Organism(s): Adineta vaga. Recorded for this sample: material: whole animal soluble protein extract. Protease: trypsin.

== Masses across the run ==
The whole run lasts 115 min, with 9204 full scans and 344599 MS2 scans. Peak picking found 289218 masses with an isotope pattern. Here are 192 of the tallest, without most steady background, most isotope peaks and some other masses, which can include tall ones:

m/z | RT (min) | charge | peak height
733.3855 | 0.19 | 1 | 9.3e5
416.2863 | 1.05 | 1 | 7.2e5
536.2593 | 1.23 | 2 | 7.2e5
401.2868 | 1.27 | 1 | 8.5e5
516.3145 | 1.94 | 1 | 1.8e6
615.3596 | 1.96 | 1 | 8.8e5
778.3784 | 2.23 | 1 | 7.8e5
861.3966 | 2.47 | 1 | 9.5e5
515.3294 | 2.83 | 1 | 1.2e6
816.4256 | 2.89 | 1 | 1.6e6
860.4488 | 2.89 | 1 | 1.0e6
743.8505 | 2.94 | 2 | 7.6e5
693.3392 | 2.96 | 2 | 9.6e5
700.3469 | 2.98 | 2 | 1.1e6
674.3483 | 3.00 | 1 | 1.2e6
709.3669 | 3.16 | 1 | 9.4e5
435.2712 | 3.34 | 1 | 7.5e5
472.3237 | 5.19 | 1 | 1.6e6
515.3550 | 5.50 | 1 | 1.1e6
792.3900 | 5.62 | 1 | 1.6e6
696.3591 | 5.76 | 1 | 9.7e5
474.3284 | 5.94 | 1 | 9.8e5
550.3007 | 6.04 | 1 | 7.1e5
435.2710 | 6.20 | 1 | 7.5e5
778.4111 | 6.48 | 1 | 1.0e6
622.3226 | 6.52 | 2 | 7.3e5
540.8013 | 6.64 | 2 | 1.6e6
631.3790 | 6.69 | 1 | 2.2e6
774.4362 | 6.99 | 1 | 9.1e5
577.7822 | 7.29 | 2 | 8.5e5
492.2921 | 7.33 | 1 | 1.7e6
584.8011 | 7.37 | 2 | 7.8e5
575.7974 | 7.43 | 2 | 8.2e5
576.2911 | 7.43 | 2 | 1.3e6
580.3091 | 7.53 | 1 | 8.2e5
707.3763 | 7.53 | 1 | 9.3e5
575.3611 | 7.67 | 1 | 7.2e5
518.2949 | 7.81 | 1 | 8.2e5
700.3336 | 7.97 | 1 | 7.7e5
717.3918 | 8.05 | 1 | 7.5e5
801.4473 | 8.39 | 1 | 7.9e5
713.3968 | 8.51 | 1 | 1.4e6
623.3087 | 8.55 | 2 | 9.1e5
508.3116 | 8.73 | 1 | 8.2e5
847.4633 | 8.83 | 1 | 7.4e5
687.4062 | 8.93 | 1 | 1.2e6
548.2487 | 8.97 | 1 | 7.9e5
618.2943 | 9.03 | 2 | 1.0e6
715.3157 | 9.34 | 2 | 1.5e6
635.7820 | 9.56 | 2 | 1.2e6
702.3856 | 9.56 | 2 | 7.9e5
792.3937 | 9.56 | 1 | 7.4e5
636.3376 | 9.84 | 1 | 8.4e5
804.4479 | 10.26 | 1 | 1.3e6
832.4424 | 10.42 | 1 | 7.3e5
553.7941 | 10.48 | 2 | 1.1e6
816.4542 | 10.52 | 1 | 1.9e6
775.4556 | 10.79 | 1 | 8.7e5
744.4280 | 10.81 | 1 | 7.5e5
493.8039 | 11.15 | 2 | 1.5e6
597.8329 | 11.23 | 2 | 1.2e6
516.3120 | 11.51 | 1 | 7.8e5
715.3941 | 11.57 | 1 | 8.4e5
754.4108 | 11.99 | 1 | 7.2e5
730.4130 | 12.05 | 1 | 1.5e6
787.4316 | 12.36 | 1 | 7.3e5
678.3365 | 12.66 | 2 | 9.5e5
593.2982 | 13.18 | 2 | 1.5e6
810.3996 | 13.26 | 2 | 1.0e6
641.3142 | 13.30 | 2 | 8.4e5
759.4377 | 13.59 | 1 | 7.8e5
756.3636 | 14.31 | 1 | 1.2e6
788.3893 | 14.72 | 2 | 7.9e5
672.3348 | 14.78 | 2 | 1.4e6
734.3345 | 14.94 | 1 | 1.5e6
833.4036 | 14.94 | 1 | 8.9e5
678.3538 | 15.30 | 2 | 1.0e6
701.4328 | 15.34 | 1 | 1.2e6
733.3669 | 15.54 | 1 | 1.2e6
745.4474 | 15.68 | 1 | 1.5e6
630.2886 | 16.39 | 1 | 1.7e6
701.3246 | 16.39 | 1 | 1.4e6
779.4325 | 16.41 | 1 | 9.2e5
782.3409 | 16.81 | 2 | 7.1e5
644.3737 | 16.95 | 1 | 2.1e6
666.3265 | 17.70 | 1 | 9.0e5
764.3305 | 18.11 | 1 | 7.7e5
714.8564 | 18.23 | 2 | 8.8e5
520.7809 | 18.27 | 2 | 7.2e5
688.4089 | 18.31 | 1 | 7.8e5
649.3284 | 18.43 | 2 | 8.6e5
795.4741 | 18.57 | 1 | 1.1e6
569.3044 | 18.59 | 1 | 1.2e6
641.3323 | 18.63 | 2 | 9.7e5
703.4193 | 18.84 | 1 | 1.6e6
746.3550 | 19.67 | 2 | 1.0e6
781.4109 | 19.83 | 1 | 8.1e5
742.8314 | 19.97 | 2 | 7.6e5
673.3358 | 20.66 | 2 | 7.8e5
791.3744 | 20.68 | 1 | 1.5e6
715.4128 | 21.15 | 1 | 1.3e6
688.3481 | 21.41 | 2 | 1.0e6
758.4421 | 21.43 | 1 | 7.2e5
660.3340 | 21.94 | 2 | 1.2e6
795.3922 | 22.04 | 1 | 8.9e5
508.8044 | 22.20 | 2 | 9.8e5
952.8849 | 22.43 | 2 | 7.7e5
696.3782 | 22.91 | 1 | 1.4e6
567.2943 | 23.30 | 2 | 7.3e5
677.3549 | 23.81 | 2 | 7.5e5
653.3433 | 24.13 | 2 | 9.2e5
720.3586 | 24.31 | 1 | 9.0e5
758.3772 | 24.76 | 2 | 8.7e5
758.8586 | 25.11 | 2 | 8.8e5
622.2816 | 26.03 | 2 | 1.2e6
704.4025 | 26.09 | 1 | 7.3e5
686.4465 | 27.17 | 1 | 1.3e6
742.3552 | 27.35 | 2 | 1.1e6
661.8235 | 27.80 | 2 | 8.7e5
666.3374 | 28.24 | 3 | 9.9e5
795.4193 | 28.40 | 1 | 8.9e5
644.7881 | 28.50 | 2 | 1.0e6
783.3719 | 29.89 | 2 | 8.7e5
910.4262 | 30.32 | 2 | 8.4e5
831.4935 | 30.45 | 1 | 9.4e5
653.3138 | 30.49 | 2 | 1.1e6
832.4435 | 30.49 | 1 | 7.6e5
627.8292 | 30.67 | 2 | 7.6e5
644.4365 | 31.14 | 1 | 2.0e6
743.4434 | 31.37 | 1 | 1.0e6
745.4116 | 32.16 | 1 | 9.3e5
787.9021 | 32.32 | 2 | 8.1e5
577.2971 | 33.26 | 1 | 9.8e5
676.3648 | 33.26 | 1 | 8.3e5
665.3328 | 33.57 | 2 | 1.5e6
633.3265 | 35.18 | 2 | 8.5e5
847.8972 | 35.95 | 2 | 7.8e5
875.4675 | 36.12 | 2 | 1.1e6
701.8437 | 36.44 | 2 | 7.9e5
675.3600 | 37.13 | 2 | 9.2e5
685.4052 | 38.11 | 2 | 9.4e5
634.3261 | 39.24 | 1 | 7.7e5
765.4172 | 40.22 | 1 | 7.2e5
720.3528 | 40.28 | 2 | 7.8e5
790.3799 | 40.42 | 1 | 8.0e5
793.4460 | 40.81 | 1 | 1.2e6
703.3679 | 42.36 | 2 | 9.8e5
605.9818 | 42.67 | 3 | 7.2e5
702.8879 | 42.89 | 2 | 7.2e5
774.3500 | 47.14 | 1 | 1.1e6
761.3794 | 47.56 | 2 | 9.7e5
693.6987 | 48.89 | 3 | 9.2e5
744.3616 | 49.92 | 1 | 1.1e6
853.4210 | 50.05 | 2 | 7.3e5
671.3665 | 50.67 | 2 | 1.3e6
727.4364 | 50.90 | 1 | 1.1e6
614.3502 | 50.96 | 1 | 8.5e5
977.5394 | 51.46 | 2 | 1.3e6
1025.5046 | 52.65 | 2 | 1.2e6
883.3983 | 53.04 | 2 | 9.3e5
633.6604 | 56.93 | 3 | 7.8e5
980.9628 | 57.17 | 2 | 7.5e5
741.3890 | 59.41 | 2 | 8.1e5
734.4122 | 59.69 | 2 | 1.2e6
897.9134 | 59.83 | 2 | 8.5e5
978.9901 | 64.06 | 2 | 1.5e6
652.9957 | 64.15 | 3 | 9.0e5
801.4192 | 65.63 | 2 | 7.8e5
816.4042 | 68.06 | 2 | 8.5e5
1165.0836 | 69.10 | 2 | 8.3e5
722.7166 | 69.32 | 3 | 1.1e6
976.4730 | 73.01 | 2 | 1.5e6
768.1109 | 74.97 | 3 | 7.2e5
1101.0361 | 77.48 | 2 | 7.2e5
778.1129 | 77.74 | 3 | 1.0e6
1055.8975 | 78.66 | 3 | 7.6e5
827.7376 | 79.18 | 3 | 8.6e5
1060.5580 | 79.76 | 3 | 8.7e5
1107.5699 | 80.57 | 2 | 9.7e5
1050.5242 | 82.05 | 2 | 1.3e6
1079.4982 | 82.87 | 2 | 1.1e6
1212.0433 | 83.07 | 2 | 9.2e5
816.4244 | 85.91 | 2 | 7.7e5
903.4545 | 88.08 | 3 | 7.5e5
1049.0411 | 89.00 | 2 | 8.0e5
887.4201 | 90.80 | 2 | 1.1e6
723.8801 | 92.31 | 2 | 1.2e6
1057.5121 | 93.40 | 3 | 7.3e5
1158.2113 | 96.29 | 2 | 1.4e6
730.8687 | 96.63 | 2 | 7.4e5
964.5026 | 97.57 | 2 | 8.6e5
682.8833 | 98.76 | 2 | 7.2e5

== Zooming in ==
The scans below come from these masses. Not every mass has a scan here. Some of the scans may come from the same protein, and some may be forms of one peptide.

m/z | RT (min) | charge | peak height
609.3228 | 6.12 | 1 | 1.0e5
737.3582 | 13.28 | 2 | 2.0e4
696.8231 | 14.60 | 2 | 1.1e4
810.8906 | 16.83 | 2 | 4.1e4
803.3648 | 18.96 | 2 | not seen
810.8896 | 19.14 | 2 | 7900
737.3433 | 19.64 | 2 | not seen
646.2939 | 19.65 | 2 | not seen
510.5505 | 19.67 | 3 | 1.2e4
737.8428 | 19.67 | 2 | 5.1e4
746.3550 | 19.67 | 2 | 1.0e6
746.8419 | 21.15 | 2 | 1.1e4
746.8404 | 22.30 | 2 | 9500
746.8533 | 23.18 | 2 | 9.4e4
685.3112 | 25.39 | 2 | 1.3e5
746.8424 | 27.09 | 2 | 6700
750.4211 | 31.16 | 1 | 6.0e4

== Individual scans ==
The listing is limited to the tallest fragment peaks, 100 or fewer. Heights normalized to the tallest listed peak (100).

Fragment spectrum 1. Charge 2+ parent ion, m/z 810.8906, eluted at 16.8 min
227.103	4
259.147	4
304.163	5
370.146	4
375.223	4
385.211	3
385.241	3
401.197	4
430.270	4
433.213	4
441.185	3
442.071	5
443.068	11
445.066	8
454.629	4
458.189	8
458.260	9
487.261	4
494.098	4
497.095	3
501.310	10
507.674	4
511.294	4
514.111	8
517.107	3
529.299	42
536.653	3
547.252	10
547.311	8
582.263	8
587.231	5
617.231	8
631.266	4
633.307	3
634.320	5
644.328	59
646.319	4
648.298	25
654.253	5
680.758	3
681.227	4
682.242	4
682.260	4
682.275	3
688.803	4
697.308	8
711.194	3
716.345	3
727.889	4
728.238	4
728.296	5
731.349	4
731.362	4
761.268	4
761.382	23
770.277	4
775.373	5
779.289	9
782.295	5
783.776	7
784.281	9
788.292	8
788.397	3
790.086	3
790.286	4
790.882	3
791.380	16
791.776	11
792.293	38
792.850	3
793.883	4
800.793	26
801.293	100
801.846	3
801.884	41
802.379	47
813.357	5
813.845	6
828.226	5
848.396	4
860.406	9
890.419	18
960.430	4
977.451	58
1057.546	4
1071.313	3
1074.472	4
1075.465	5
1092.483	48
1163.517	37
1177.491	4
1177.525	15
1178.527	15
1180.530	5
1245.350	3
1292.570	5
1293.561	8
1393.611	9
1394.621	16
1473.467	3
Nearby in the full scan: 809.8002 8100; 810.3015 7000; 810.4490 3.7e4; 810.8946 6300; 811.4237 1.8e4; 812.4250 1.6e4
Possible sequences:
  KVTEAN(deam)SELTNEER (confidence 99%)
Labelled peaks: [(644.328, "b6"), (977.451, "y8"), (1092.483, "y9"), (802.379, "precursor-NH3 2+"), (529.299, "b5"), (801.884, "precursor-H2O 2+"), (1163.517, "y10"), (648.298, "y5"), (761.382, "y6"), (890.419, "y7"), (1394.621, "y12 13C"), (547.252, "y4"), (860.406, "b8"), (1393.611, "y12"), (458.260, "b4"), (582.263, "y10 2+"), (697.308, "y12 2+"), (304.163, "y2"), (1292.570, "y11"), (1075.465, "y9-NH3"), (430.270, "a4"), (631.266, "y5-NH3"), (688.803, "y12-NH3 2+"), (511.294, "b5-H2O"), (1074.472, "y9-H2O"), (731.362, "b7"), (960.430, "y8-NH3")]

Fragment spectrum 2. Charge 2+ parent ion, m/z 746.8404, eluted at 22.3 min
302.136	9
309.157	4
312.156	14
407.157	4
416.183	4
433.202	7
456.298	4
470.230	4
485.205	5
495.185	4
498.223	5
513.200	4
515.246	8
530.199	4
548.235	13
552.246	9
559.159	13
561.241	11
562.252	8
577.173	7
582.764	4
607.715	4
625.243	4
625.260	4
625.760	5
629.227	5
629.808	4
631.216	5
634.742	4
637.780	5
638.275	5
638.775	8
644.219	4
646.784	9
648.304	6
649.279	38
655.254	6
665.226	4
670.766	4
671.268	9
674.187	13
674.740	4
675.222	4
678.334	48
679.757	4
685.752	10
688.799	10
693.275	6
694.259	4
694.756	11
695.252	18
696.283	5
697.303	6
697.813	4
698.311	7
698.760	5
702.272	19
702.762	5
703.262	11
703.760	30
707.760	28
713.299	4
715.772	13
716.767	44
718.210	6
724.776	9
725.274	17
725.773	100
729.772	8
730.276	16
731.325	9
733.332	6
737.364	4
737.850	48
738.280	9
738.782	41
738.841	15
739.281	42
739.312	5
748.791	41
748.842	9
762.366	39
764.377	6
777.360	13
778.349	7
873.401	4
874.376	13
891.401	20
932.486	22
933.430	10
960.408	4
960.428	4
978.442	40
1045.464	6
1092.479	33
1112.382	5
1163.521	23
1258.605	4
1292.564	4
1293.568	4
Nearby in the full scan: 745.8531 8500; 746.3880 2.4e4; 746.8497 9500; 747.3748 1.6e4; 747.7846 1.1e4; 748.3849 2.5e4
Relative to scan 1, the neutral mass is about 128.10 Da lighter. Shared peaks include that scan's y9, y10, y11 and y12 2+.
Possible sequences:
  VTEANSELTN(deam)EER (confidence 99%)
Labelled peaks: [(737.850, "precursor-H2O 2+"), (978.442, "y8"), (762.366, "y6"), (649.279, "y5"), (1092.479, "y9"), (1163.521, "y10"), (891.401, "y7"), (312.156, "b3-H2O"), (874.376, "y7-NH3"), (548.235, "y4"), (688.799, "y12-NH3 2+"), (646.784, "y11 2+"), (731.325, "b7"), (302.136, "TEA internal"), (515.246, "b5"), (638.775, "y11-NH3 2+ 13C"), (433.202, "y3"), (697.303, "y12 2+"), (498.223, "b5-NH3"), (638.275, "y11-NH3 2+"), (637.780, "y11-H2O 2+"), (873.401, "y7-H2O"), (713.299, "b7-H2O"), (960.428, "y8-H2O"), (1293.568, "y11 13C"), (1292.564, "y11"), (416.183, "y3-NH3")]

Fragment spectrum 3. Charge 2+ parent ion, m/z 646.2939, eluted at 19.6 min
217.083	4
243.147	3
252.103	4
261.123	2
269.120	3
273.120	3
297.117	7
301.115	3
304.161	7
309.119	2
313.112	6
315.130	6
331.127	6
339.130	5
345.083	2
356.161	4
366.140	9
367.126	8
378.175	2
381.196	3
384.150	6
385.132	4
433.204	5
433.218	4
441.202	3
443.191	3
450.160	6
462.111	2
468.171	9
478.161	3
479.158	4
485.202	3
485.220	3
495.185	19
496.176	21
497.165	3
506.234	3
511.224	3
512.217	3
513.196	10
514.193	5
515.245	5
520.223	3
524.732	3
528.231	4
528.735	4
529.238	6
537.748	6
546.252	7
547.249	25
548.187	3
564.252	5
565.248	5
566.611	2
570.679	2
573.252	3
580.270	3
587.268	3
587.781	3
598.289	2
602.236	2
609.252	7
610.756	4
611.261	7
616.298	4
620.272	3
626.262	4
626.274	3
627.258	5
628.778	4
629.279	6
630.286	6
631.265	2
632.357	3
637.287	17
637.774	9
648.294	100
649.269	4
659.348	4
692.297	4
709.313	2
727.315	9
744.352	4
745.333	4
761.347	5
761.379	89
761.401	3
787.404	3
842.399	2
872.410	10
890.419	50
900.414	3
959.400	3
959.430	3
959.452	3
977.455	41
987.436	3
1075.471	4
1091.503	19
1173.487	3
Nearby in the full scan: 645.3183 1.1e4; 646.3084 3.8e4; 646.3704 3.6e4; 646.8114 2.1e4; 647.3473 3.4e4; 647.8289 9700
Against scan 1, this peptide measures about 329.19 Da lighter. Shared peaks include scan 1's y2, y4, y5, y6, y7 and y8. Moved by the same mass: scan 1's b6 to 315.130 (b3 here).
Possible sequences:
  EANSELTNEER (confidence 99%)
Labelled peaks: [(648.294, "y5"), (761.379, "y6"), (890.419, "y7"), (977.455, "y8"), (547.249, "y4"), (1091.503, "y9"), (637.287, "precursor-H2O 2+"), (513.196, "b5-H2O"), (872.410, "y7-H2O"), (727.315, "b7-H2O"), (637.774, "precursor-NH3 2+"), (297.117, "b3-H2O"), (304.161, "y2"), (546.252, "y9 2+"), (630.286, "y5-H2O"), (313.112, "NSE-H2O internal"), (331.127, "NSE internal"), (384.150, "b4-H2O"), (529.238, "y4-H2O"), (315.130, "b3"), (627.258, "b6-NH3"), (433.204, "y3"), (744.352, "y6-NH3"), (745.333, "b7"), (385.132, "b4-NH3"), (217.083, "SE internal"), (959.452, "y8-H2O"), (573.252, "y10-NH3 2+"), (381.196, "y6 2+"), (273.120, "ANS internal"), (626.274, "b6-H2O"), (631.265, "y5-NH3")]

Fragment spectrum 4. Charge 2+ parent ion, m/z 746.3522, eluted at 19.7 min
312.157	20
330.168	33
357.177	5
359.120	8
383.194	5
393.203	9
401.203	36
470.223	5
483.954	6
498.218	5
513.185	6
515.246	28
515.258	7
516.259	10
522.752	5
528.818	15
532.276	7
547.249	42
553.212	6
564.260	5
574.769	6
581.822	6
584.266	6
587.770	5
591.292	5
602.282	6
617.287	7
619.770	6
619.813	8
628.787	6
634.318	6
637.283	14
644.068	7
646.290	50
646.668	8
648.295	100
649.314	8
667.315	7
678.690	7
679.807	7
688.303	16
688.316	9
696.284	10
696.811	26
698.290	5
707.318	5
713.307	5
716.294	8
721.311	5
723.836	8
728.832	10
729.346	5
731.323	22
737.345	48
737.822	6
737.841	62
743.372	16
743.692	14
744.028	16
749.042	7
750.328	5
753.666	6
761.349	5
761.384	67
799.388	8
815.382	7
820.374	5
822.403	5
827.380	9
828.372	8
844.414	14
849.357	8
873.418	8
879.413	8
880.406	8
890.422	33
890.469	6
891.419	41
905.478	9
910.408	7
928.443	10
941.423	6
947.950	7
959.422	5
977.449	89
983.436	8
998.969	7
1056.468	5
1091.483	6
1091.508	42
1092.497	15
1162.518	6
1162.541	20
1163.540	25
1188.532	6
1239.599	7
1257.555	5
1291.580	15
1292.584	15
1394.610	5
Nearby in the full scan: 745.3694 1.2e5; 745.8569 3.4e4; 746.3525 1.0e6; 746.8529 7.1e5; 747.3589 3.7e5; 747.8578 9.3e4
Against scan 2, this peptide measures about 0.98 Da lighter. Recurring here: scan 2's b5 and b7. Shifted by that mass: that scan's y4 to 547.249, y5 to 648.295, y6 to 761.384, y7 to 890.422, y8 to 977.449.
Possible sequences:
  VTEANSELTNEER (confidence 99%)
Labelled peaks: [(648.295, "y5"), (977.449, "y8"), (761.384, "y6"), (737.841, "precursor-NH3 2+"), (646.290, "y11 2+"), (737.345, "precursor-H2O 2+"), (547.249, "y4"), (1091.508, "y9"), (401.203, "b4"), (890.422, "y7"), (330.168, "b3"), (515.246, "b5"), (696.811, "y12 2+"), (1163.540, "y10 13C"), (731.323, "b7"), (1162.541, "y10"), (312.157, "b3-H2O"), (743.372, "y6-H2O"), (688.303, "y12-NH3 2+"), (1291.580, "y11"), (1292.584, "y11 13C"), (637.283, "y11-H2O 2+"), (844.414, "b8"), (928.443, "b9-NH3"), (827.380, "b8-NH3"), (584.266, "b6-H2O"), (1188.532, "b11"), (602.282, "b6"), (383.194, "b4-H2O"), (498.218, "b5-NH3"), (713.307, "b7-H2O")]

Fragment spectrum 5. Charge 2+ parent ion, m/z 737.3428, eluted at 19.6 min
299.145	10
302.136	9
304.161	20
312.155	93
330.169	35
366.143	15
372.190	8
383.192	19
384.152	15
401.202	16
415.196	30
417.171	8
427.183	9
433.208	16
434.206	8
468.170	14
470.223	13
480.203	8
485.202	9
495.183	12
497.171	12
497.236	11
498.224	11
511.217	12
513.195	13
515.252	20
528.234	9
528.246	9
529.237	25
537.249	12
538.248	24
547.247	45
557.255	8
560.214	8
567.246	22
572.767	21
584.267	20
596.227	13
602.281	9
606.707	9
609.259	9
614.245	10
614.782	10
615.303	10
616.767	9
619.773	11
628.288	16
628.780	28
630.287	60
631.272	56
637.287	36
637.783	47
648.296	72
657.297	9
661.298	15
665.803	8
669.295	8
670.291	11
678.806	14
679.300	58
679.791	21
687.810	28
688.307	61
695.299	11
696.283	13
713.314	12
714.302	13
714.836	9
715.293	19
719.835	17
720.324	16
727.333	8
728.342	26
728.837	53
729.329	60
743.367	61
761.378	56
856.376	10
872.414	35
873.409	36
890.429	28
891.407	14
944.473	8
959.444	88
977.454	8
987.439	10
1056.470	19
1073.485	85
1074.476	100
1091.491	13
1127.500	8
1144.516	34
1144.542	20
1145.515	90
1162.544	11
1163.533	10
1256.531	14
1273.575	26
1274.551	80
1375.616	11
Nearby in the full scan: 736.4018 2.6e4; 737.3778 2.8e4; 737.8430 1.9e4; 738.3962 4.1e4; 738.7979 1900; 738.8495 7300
Compared with scan 4, this peptide measures about 18.02 Da lighter. Shared peaks include scan 4's b3, b4, b5, b6, y4, y5 and y6. Moved by the same mass: scan 4's b7 to 713.314, y7 to 872.414, y8 to 959.444, y9 to 1073.485, y10 to 1144.516.
Possible sequences:
  VTEANSE(-h2o)LTNEER (confidence 65%)
  VTEANS(-h2o)ELTNEER (confidence 25%)
Localization is not certain.
Labelled peaks for the leading candidate: [(312.155, "b3-H2O"), (959.444, "y8"), (1073.485, "y9"), (648.296, "y5"), (743.367, "y6-H2O"), (630.287, "y5-H2O"), (679.300, "y12-NH3 2+"), (631.272, "y5-NH3"), (761.378, "y6"), (728.837, "precursor-NH3 2+"), (637.783, "y11 2+ 13C"), (547.247, "y4"), (637.287, "y11 2+"), (872.414, "y7"), (330.169, "b3"), (1144.516, "y10"), (415.196, "y3-H2O"), (628.780, "y11-NH3 2+"), (687.810, "y12 2+"), (1273.575, "y11"), (728.342, "precursor-H2O 2+"), (529.237, "y4-H2O"), (572.767, "y10 2+"), (584.267, "b6-H2O"), (304.161, "y2"), (515.252, "b5"), (1056.470, "y9-NH3"), (383.192, "b4-H2O"), (401.202, "b4"), (628.288, "y11-H2O 2+"), (433.208, "y3"), (384.152, "ANSE(-h2o) internal"), (1256.531, "y11-NH3"), (678.806, "y12-H2O 2+"), (696.283, "b7-NH3"), (713.314, "b7"), (537.249, "y9 2+"), (497.236, "b5-H2O"), (695.299, "b7-H2O"), (498.224, "b5-NH3"), (602.281, "b6"), (302.136, "TEA internal"), (528.246, "y9-H2O 2+"), (1127.500, "y10-NH3"), (372.190, "y6-H2O 2+")]

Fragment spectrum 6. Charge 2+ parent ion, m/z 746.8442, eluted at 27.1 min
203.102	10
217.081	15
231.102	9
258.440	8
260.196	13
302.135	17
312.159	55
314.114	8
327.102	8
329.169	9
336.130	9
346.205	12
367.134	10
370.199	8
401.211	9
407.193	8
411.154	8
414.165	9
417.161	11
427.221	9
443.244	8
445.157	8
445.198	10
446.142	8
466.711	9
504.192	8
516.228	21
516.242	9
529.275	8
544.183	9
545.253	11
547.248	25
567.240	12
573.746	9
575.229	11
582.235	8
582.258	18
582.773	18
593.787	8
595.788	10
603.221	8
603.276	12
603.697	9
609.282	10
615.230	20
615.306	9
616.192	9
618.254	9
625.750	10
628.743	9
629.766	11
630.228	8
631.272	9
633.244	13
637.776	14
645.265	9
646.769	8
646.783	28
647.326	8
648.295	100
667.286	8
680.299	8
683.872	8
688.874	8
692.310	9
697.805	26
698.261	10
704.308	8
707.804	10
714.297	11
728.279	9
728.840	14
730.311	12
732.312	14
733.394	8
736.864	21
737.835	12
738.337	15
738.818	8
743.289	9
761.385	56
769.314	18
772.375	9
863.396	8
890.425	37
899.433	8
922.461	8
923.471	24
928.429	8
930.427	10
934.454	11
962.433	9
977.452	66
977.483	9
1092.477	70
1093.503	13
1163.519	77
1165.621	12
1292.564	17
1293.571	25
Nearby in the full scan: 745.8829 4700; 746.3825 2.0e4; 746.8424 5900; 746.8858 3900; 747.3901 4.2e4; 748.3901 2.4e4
Same precursor as scan 2, but 5 min later. A modification may sit on another residue here, which would move the fragments between the two sites. Recurring here: scan 2's y9, y10, y11 and y11 2+.
Possible sequences:
  VTEAN(deam)SELTNEER (confidence 99%)
Labelled peaks: [(648.295, "y5"), (1163.519, "y10"), (1092.477, "y9"), (977.452, "y8"), (761.385, "y6"), (312.159, "b3-H2O"), (890.425, "y7"), (646.783, "y11 2+"), (547.248, "y4"), (1293.571, "y11 13C"), (516.228, "b5"), (582.258, "y10 2+"), (302.135, "TEA internal"), (1292.564, "y11"), (738.337, "precursor-NH3 2+"), (217.081, "SE internal"), (637.776, "y11-H2O 2+"), (732.312, "b7"), (737.835, "precursor-H2O 2+"), (714.297, "b7-H2O"), (417.161, "TEAN(deam) internal"), (401.211, "b4"), (631.272, "y5-NH3"), (573.746, "y10-NH3 2+"), (704.308, "a7"), (928.429, "b9-H2O")]

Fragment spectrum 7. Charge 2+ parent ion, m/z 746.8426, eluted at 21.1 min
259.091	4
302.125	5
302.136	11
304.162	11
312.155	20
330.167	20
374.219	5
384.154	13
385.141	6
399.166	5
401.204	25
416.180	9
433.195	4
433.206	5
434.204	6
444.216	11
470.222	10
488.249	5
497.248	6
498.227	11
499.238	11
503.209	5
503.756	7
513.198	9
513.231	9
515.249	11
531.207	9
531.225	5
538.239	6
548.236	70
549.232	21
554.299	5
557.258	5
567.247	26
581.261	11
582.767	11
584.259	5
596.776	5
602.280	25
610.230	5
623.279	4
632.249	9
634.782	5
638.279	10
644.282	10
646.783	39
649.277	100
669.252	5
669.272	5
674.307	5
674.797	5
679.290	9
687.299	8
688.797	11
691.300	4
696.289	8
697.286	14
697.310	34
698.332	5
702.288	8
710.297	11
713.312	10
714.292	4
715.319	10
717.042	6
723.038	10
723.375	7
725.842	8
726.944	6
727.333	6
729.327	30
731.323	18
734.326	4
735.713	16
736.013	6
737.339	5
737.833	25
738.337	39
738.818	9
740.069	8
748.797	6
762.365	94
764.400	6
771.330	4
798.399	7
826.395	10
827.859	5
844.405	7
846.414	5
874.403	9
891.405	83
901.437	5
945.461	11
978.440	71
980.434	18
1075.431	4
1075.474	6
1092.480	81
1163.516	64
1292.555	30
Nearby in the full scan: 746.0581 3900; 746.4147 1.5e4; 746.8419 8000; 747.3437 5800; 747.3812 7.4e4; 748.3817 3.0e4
The same precursor as scan 6, but 6 min earlier. A modification may sit on another residue here, which would move the fragments between the two sites. Shared peaks include scan 6's b4, y9, y10, y11 and y11 2+.
Possible sequences:
  VTEANSELTN(deam)EER (confidence 95%)
Labelled peaks: [(649.277, "y5"), (762.365, "y6"), (891.405, "y7"), (1092.480, "y9"), (978.440, "y8"), (548.236, "y4"), (1163.516, "y10"), (738.337, "precursor-NH3 2+"), (646.783, "y11 2+"), (697.310, "y12 2+"), (1292.555, "y11"), (602.280, "b6"), (737.833, "precursor-H2O 2+"), (401.204, "b4"), (312.155, "b3-H2O"), (330.167, "b3"), (731.323, "b7"), (515.249, "b5"), (302.136, "TEA internal"), (688.797, "y12-NH3 2+"), (304.162, "y2"), (945.461, "b9"), (498.227, "b5-NH3"), (826.395, "b8-H2O"), (713.312, "b7-H2O"), (638.279, "y11-NH3 2+"), (416.180, "y3-NH3"), (632.249, "y5-NH3"), (531.207, "y4-NH3"), (844.405, "b8"), (1075.474, "y9-NH3"), (538.239, "y9-NH3 2+"), (433.206, "y3"), (584.259, "b6-H2O"), (259.091, "EE internal"), (714.292, "b7-NH3")]

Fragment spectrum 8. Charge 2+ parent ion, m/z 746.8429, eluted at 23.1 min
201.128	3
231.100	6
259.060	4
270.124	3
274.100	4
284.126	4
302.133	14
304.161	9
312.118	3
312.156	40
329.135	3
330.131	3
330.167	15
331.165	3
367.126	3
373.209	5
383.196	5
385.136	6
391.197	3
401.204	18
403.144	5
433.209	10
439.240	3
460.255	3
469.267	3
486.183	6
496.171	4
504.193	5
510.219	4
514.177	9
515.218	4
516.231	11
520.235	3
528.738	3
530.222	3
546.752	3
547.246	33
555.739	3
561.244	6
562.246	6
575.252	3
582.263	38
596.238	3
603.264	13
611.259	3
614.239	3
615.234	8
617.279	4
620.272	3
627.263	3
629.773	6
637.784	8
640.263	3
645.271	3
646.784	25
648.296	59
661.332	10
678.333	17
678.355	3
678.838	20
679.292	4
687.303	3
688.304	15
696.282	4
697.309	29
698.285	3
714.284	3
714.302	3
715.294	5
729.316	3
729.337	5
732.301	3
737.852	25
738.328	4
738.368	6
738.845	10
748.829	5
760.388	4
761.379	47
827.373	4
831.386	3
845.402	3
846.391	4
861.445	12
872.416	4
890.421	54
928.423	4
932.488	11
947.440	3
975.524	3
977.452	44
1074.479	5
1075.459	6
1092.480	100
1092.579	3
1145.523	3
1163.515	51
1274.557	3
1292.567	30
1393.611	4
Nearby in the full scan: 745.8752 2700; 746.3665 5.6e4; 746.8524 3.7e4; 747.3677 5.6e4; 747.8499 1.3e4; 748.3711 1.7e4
Same precursor as scan 7, but 2 min later. A modification may sit on another residue here, which would move the fragments between the two sites. The peaks in common include that scan's b4, y2, y3, y9, y10, y11, y11 2+ and y12 2+.
Possible sequences:
  VTEAN(deam)SELTNEER (confidence 99%)
Labelled peaks: [(1092.480, "y9"), (648.296, "y5"), (890.421, "y7"), (1163.515, "y10"), (761.379, "y6"), (977.452, "y8"), (312.156, "b3-H2O"), (582.263, "y10 2+"), (547.246, "y4"), (1292.567, "y11"), (697.309, "y12 2+"), (646.784, "y11 2+"), (401.204, "b4"), (688.304, "y12-H2O 2+"), (330.167, "b3"), (302.133, "TEA internal"), (603.264, "b6"), (516.231, "b5"), (433.209, "y3"), (304.161, "y2"), (637.784, "y11-H2O 2+"), (1075.459, "y9-NH3"), (231.100, "TE internal"), (1074.479, "y9-H2O"), (403.144, "EAN(deam)S internal"), (383.196, "b4-H2O"), (373.209, "a4"), (284.126, "TEA-H2O internal"), (1393.611, "y12"), (827.373, "b8-H2O"), (738.328, "precursor-NH3 2+"), (872.416, "y7-H2O"), (928.423, "b9-H2O"), (530.222, "y4-NH3"), (1274.557, "y11-H2O"), (732.301, "b7"), (714.302, "b7-H2O")]

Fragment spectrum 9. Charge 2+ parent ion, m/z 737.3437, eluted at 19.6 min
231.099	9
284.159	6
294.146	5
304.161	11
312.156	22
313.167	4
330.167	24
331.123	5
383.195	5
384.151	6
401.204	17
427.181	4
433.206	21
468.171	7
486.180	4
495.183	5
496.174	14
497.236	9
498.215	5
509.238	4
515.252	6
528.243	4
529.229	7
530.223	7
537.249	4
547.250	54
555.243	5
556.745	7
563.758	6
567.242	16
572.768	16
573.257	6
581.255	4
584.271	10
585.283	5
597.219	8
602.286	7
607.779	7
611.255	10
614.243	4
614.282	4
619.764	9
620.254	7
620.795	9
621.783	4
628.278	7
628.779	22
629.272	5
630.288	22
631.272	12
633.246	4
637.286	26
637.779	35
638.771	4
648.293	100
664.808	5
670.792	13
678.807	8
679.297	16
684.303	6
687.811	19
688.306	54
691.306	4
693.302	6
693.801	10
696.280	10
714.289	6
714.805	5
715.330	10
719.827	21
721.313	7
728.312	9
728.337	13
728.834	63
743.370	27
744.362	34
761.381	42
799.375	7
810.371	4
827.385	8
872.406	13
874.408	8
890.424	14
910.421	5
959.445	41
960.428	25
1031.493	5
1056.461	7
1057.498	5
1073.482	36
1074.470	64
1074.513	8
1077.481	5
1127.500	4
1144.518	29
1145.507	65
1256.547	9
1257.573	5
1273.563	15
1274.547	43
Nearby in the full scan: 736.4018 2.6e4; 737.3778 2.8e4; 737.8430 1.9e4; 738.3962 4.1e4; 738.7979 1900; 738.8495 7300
Relative to scan 4, this peptide measures about 18.02 Da lighter. The peaks in common include scan 4's b3, b4, b5, y4, y5, y6 and y7. Moved by the same mass: scan 4's b6 to 584.271, y8 to 959.445, y9 to 1073.482, y10 to 1144.518, y11 to 1273.563.
Possible sequences:
  VTEANS(-h2o)ELTNEER (confidence 85%)
Labelled peaks: [(648.293, "y5"), (728.834, "precursor-NH3 2+"), (547.250, "y4"), (761.381, "y6"), (959.445, "y8"), (1073.482, "y9"), (744.362, "y6-NH3"), (1144.518, "y10"), (743.370, "y6-H2O"), (637.286, "y11 2+"), (330.167, "b3"), (630.288, "y5-H2O"), (312.156, "b3-H2O"), (628.779, "y11-NH3 2+"), (433.206, "y3"), (687.811, "y12 2+"), (401.204, "b4"), (572.768, "y10 2+"), (567.242, "b6-NH3"), (679.297, "y12-NH3 2+"), (1273.563, "y11"), (890.424, "y7"), (872.406, "y7-H2O"), (728.337, "precursor-H2O 2+"), (631.272, "y5-NH3"), (304.161, "y2"), (584.271, "b6"), (696.280, "b7-NH3"), (231.099, "TE internal"), (1256.547, "y11-NH3"), (497.236, "b5-H2O"), (678.807, "y12-H2O 2+"), (1056.461, "y9-NH3"), (530.223, "y4-NH3"), (628.278, "y11-H2O 2+"), (529.229, "y4-H2O"), (563.758, "y10-H2O 2+"), (515.252, "b5"), (384.151, "EANS(-h2o) internal"), (910.421, "b9-NH3"), (498.215, "b5-NH3"), (383.195, "b4-H2O"), (537.249, "y9 2+"), (528.243, "y9-H2O 2+"), (1127.500, "y10-NH3")]

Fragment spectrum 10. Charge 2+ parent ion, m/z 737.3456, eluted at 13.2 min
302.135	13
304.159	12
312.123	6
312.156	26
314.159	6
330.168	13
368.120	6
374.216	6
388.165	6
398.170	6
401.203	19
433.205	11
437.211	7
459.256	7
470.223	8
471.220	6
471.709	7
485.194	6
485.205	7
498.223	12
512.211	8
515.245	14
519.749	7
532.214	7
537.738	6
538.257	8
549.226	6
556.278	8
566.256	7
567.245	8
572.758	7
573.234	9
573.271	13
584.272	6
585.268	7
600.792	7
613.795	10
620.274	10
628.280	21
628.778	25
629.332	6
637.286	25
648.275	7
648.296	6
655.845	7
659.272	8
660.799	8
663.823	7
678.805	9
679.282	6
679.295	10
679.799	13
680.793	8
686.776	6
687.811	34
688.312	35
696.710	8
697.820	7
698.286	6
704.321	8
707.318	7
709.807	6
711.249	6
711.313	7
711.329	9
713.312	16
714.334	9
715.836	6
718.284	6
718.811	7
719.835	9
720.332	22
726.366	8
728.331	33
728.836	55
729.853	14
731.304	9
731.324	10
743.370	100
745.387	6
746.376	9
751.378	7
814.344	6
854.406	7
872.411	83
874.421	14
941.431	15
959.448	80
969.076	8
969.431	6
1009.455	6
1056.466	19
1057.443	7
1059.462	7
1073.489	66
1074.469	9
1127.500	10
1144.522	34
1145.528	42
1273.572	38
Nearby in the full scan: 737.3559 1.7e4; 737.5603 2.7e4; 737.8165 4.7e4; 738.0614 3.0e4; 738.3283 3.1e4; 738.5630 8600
Possible sequences:
  VTEANSELT(-h2o)NEER (confidence 45%)
  VTEANSELTNE(-h2o)ER (confidence 25%)
  VTEANSELTNEE(-h2o)R (confidence 5%)
Localization is not certain.
Labelled peaks for the leading candidate: [(743.370, "y6"), (872.411, "y7"), (959.448, "y8"), (1073.489, "y9"), (728.836, "precursor-NH3 2+"), (1145.528, "y10 13C"), (1273.572, "y11"), (688.312, "y12 2+ 13C"), (687.811, "y12 2+"), (1144.522, "y10"), (728.331, "precursor-H2O 2+"), (312.156, "b3-H2O"), (637.286, "y11 2+"), (628.778, "y11-NH3 2+"), (628.280, "y11-H2O 2+"), (401.203, "b4"), (1056.466, "y9-NH3"), (713.312, "b7-H2O"), (941.431, "y8-H2O"), (515.245, "b5"), (679.799, "y12-NH3 2+ 13C"), (330.168, "b3"), (302.135, "TEA internal"), (304.159, "y2"), (498.223, "b5-NH3"), (433.205, "y3"), (679.295, "y12-NH3 2+"), (731.324, "b7"), (1127.500, "y10-NH3"), (678.805, "y12-H2O 2+"), (854.406, "y7-H2O"), (471.709, "y8-NH3 2+"), (572.758, "y10 2+"), (471.220, "y8-H2O 2+"), (584.272, "b6-H2O")]

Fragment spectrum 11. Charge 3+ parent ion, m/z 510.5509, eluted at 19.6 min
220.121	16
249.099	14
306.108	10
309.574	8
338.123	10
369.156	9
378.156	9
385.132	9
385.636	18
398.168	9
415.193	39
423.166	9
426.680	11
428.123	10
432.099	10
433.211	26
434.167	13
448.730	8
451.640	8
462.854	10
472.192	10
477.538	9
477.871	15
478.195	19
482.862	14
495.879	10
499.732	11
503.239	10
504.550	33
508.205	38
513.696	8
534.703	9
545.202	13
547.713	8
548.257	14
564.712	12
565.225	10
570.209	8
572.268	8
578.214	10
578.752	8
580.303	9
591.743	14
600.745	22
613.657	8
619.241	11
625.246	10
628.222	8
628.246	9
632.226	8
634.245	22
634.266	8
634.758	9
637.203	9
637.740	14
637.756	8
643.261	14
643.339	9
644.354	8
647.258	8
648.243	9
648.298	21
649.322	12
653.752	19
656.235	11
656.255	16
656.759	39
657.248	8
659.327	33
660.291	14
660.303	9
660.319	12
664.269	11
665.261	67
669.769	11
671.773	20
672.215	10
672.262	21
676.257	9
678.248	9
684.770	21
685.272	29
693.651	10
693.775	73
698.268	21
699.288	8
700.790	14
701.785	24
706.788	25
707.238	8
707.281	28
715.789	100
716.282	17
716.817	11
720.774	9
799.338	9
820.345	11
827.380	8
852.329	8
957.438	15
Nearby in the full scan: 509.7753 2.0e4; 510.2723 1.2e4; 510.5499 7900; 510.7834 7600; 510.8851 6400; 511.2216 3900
Compared with scan 4, this peptide measures about 37.94 Da heavier. The peaks in common include scan 4's y5. Shifted by that mass, divided by the ion's charge: scan 4's y11 2+ to 665.261, y12 2+ to 715.789.
Possible sequences:
  VTEANSELTNEER + a calcium ion in place of two protons (+37.947 Da) (site open) (confidence 90%)
Labelled peaks: [(715.789, "y12 2+"), (665.261, "y11 2+"), (415.193, "y3-H2O"), (656.759, "y11-NH3 2+"), (508.205, "y8 2+"), (504.550, "precursor-H2O 3+"), (707.281, "y12-NH3 2+"), (433.211, "y3"), (706.788, "y12-H2O 2+"), (600.745, "y10 2+"), (648.298, "y5"), (656.255, "y11-H2O 2+"), (591.743, "y10-H2O 2+"), (565.225, "y9 2+")]

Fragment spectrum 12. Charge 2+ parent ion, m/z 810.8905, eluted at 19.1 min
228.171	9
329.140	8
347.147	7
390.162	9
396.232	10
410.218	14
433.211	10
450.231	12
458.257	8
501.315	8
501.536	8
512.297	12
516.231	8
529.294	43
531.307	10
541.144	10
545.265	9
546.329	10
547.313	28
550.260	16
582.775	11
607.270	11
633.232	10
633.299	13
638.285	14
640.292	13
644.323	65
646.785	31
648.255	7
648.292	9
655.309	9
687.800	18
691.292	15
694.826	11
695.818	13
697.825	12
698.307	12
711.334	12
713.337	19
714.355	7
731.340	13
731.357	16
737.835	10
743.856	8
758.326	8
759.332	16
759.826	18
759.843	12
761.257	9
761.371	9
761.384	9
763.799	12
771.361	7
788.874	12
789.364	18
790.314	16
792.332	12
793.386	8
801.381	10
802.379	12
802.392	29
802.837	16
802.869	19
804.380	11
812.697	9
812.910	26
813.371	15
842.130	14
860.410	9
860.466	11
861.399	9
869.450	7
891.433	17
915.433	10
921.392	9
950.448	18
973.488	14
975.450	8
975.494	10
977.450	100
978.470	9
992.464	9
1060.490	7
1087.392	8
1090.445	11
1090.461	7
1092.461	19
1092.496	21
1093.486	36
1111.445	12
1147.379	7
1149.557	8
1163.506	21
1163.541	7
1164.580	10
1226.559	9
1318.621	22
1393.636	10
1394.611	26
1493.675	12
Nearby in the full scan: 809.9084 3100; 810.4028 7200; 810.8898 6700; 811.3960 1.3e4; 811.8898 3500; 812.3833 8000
Same precursor as scan 1, but 2 min later. The peaks in common include that scan's b6, b7, b8, y5, y6, y8, y9 and y10.
Possible sequences:
  KVTEAN(deam)SELTNEER (confidence 99%)
Labelled peaks: [(977.450, "y8"), (644.323, "b6"), (529.294, "b5"), (646.785, "y11 2+"), (1092.496, "y9"), (1163.506, "y10"), (713.337, "b7-H2O"), (731.357, "b7"), (973.488, "b9"), (802.379, "precursor-NH3 2+"), (737.835, "y13-H2O 2+"), (433.211, "y3"), (648.292, "y5"), (761.384, "y6"), (228.171, "b2"), (860.410, "b8"), (458.257, "b4")]

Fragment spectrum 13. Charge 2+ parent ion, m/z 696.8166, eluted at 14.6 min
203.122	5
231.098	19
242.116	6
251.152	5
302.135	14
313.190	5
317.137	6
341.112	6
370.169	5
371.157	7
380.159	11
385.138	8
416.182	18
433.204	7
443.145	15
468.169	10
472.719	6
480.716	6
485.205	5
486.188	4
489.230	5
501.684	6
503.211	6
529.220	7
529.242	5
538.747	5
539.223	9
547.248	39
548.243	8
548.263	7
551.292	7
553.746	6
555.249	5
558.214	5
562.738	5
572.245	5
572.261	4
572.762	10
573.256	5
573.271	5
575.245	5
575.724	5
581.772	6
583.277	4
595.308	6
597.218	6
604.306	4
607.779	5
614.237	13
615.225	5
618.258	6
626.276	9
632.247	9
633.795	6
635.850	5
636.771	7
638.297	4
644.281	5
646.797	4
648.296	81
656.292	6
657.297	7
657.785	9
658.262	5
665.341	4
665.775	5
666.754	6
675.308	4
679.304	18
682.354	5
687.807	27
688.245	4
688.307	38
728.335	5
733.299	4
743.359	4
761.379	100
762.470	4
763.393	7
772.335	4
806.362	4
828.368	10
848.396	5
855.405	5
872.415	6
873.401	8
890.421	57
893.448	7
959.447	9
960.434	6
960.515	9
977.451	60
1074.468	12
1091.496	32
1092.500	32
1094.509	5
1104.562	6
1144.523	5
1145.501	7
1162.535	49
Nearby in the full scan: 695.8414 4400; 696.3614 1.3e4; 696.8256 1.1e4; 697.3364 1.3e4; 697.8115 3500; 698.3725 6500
Against scan 4, this peptide measures about 99.07 Da lighter. Shared peaks include scan 4's y4, y5, y6, y7, y8, y9 and y10. Shifted by that mass: that scan's b3 to 231.098 (b2 here), b4 to 302.135 (b3 here), b5 to 416.182 (b4 here), b6 to 503.211 (b5 here), b7 to 632.247 (b6 here).
Possible sequences:
  TEANSELTNEER (confidence 99%)
Labelled peaks: [(761.379, "y6"), (648.296, "y5"), (977.451, "y8"), (890.421, "y7"), (1162.535, "y10"), (547.248, "y4"), (688.307, "precursor-NH3 2+"), (1092.500, "y9 13C"), (1091.496, "y9"), (687.807, "precursor-H2O 2+"), (231.098, "b2"), (416.182, "b4"), (302.135, "b3"), (614.237, "b6-H2O"), (1074.468, "y9-NH3"), (828.368, "b8-H2O"), (572.762, "y10-H2O 2+"), (959.447, "y8-H2O"), (632.247, "b6"), (873.401, "y7-NH3"), (433.204, "y3"), (1145.501, "y10-NH3"), (960.434, "b9"), (503.211, "b5"), (581.772, "y10 2+"), (872.415, "y7-H2O"), (480.716, "y8-NH3 2+"), (489.230, "y8 2+"), (485.205, "b5-H2O"), (615.225, "b6-NH3"), (1144.523, "y10-H2O"), (573.256, "y10-NH3 2+"), (529.242, "y4-H2O"), (486.188, "b5-NH3")]

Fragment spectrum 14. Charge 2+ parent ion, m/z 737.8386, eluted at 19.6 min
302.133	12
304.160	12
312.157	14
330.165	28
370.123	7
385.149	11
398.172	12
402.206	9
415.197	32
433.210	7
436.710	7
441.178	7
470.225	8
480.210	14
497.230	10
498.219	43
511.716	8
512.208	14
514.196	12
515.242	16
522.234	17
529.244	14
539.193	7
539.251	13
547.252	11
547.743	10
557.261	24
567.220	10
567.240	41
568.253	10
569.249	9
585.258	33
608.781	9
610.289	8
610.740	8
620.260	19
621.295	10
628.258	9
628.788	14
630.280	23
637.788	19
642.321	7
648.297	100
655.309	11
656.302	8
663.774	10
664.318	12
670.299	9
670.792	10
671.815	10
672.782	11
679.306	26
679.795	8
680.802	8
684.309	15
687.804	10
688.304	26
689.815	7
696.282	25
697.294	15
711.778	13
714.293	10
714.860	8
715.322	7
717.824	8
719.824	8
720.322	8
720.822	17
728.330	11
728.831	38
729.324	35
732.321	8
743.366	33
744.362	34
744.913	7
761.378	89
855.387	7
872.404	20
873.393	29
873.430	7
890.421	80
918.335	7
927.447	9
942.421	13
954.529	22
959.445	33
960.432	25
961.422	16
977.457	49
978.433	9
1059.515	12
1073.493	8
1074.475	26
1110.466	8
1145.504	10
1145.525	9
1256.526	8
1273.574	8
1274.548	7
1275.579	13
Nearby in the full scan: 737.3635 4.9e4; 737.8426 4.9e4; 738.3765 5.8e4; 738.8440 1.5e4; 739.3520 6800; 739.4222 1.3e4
Relative to scan 4, this peptide measures about 17.03 Da lighter. The peaks in common include scan 4's b3, y4, y5, y6, y7 and y8. Shifted by that mass: scan 4's b5 to 498.219, b6 to 585.258, b7 to 714.293, y9 to 1074.475, y10 to 1145.504.
Possible sequences:
  VTEAN(-nh3)SELTNEER (confidence 75%)
Labelled peaks: [(648.297, "y5"), (761.378, "y6"), (890.421, "y7"), (977.457, "y8"), (498.219, "b5"), (567.240, "b6-H2O"), (728.831, "precursor-H2O 2+"), (729.324, "precursor-NH3 2+"), (744.362, "y6-NH3"), (743.366, "y6-H2O"), (959.445, "y8-H2O"), (585.258, "b6"), (415.197, "y3-H2O"), (873.393, "y7-NH3"), (330.165, "b3"), (679.306, "y12-H2O 2+"), (1074.475, "y9"), (688.304, "y12 2+"), (960.432, "y8-NH3"), (696.282, "b7-H2O"), (557.261, "a6"), (630.280, "y5-H2O"), (872.404, "y7-H2O"), (637.788, "y11 2+"), (480.210, "b5-H2O"), (529.244, "y4-H2O"), (312.157, "b3-H2O"), (302.133, "TEA internal"), (304.160, "y2"), (547.252, "y4"), (714.293, "b7"), (1145.504, "y10"), (470.225, "a5"), (679.795, "y12-NH3 2+"), (1256.526, "y11-H2O"), (433.210, "y3"), (1274.548, "y11"), (436.710, "y7-H2O 2+")]

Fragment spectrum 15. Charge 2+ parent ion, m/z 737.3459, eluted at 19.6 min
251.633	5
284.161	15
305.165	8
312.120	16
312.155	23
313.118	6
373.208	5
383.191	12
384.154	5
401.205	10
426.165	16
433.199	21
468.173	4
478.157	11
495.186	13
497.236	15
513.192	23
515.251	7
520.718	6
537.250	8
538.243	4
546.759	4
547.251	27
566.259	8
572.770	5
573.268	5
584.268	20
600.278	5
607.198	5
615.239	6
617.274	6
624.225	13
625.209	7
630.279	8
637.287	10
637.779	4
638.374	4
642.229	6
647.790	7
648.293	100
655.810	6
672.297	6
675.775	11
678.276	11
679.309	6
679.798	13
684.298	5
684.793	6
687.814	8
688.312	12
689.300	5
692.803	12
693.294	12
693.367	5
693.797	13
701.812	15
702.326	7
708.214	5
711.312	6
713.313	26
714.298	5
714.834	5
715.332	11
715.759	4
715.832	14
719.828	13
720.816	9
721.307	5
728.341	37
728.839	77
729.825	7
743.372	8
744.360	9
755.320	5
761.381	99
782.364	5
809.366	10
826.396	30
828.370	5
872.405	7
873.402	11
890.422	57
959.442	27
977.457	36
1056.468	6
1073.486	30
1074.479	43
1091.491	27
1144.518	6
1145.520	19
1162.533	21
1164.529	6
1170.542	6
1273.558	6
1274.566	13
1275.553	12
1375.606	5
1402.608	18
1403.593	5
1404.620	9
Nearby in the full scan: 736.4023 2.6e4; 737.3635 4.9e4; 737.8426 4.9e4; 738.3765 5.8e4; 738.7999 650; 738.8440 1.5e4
The same precursor as scan 9 and at about the same time. A modification may sit on another residue here, which would move the fragments between the two sites. Shared peaks include scan 9's y3, y4, y5, y6, y7, y11, y11 2+ and y12 2+.
Possible sequences:
  VTE(-h2o)ANSELTNEER (confidence 50%)
  VT(-h2o)EANSELTNEER (confidence 25%)
  VTEANS(-h2o)ELTNEER (confidence 10%)
Localization is not certain.
Labelled peaks for the leading candidate: [(648.293, "y5"), (761.381, "y6"), (728.839, "precursor-NH3 2+"), (890.422, "y7"), (1074.479, "y9-NH3"), (728.341, "precursor-H2O 2+"), (977.457, "y8"), (1073.486, "y9-H2O"), (826.396, "b8"), (959.442, "y8-H2O"), (547.251, "y4"), (1091.491, "y9"), (713.313, "b7"), (312.155, "b3"), (433.199, "y3"), (1162.533, "y10"), (584.268, "b6"), (1145.520, "y10-NH3"), (284.161, "a3"), (497.236, "b5"), (688.312, "y12 2+ 13C"), (383.191, "b4"), (873.402, "y7-NH3"), (637.287, "y11 2+"), (809.366, "b8-NH3"), (744.360, "y6-NH3"), (566.259, "b6-H2O"), (630.279, "y5-H2O"), (537.250, "y9-H2O 2+"), (687.814, "y12 2+"), (743.372, "y6-H2O"), (872.405, "y7-H2O"), (1170.542, "b11"), (679.309, "y12-NH3 2+"), (1273.558, "y11"), (1144.518, "y10-H2O"), (573.268, "y10-NH3 2+"), (384.154, "E(-h2o)ANS internal"), (572.770, "y10-H2O 2+")]

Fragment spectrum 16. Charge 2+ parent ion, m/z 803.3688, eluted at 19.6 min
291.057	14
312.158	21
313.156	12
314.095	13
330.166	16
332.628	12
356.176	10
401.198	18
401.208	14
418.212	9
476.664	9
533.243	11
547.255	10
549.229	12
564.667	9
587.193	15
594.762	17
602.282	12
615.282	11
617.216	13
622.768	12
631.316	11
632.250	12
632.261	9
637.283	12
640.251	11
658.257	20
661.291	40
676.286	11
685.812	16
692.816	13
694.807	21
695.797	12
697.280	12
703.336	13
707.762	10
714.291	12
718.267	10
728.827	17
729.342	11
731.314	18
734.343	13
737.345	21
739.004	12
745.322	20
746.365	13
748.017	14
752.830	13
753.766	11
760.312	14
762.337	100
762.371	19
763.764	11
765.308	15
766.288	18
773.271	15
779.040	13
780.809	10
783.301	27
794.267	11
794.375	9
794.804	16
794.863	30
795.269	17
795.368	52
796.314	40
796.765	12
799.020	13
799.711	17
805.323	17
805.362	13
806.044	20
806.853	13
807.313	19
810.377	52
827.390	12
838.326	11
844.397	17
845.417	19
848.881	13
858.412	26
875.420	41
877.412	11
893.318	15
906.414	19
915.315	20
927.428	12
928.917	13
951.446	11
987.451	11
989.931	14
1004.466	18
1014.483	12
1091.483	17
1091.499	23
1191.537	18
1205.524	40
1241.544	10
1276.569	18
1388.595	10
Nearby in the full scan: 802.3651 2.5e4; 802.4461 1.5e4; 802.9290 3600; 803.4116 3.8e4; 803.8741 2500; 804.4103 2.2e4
Relative to scan 4, the neutral mass is about 114.03 Da heavier. Recurring here: that scan's b3, b4, b6, b7 and b8. Shifted by that mass: scan 4's y4 to 661.291 (y5 here), y5 to 762.337 (y6 here), y6 to 875.420 (y7 here), y7 to 1004.466 (y8 here), y8 to 1091.499 (y9 here).
Possible sequences:
  VTEANSELTNEERN (confidence 99%)
Labelled peaks: [(762.337, "y6"), (795.368, "precursor-NH3 2+ 13C"), (875.420, "y7"), (661.291, "y5"), (1205.524, "y10"), (794.863, "precursor-NH3 2+"), (858.412, "y7-NH3"), (1091.499, "y9"), (312.158, "b3-H2O"), (737.345, "b13 2+"), (694.807, "y12-NH3 2+"), (745.322, "y6-NH3"), (1004.466, "y8"), (1276.569, "y11"), (731.314, "b7"), (594.762, "y10-NH3 2+"), (844.397, "b8"), (728.827, "b13-NH3 2+"), (330.166, "b3"), (401.208, "b4"), (714.291, "b7-NH3"), (927.428, "b9-H2O"), (602.282, "b6"), (827.390, "b8-NH3"), (987.451, "y8-NH3"), (1388.595, "y12-NH3"), (547.255, "y4"), (794.375, "precursor-H2O 2+"), (418.212, "y3")]

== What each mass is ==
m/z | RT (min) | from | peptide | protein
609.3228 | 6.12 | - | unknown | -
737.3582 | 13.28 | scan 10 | VTEANSELT(-h2o)NEER (only a guess) | 14-3-3 domain-containing protein (A0A814XEX3), if the peptide is right
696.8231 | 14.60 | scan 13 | TEANSELTNEER | 14-3-3 domain-containing protein (A0A814XEX3)
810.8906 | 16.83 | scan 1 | KVTEAN(deam)SELTNEER | 14-3-3 domain-containing protein (A0A814XEX3)
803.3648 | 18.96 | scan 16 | VTEANSELTNEERN | 14-3-3 domain-containing protein (A0A814XEX3)
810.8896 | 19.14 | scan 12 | KVTEAN(deam)SELTNEER | 14-3-3 domain-containing protein (A0A814XEX3)
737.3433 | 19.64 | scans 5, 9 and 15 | VTEANS(-h2o)ELTNEER | 14-3-3 domain-containing protein (A0A814XEX3)
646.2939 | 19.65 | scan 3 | EANSELTNEER | 14-3-3 domain-containing protein (A0A814XEX3)
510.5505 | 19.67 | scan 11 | VTEANSELTNEER plus a calcium ion in place of two protons (+37.947 Da), site not determined | 14-3-3 domain-containing protein (A0A814XEX3)
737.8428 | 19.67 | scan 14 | VTEAN(-nh3)SELTNEER (uncertain) | 14-3-3 domain-containing protein (A0A814XEX3), if the peptide is right
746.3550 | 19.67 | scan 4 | VTEANSELTNEER | 14-3-3 domain-containing protein (A0A814XEX3)
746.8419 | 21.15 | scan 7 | VTEANSELTN(deam)EER | 14-3-3 domain-containing protein (A0A814XEX3)
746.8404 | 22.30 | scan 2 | VTEANSELTN(deam)EER | 14-3-3 domain-containing protein (A0A814XEX3)
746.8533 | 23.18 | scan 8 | VTEAN(deam)SELTNEER | 14-3-3 domain-containing protein (A0A814XEX3)
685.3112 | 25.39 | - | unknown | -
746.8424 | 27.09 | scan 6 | VTEAN(deam)SELTNEER | 14-3-3 domain-containing protein (A0A814XEX3)
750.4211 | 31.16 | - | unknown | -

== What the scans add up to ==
- Scans 1, 2, 3, 4, 5, 6, 7, 8, 9, 11, 12, 13, 15 and 16: 5 peptides of 14-3-3 domain-containing protein (BJG266_LOCUS13624, A0A814XEX3, Adineta steineri). These scans cover residues 29-43 of its 246 residues. Scans 10 and 14 may belong here too.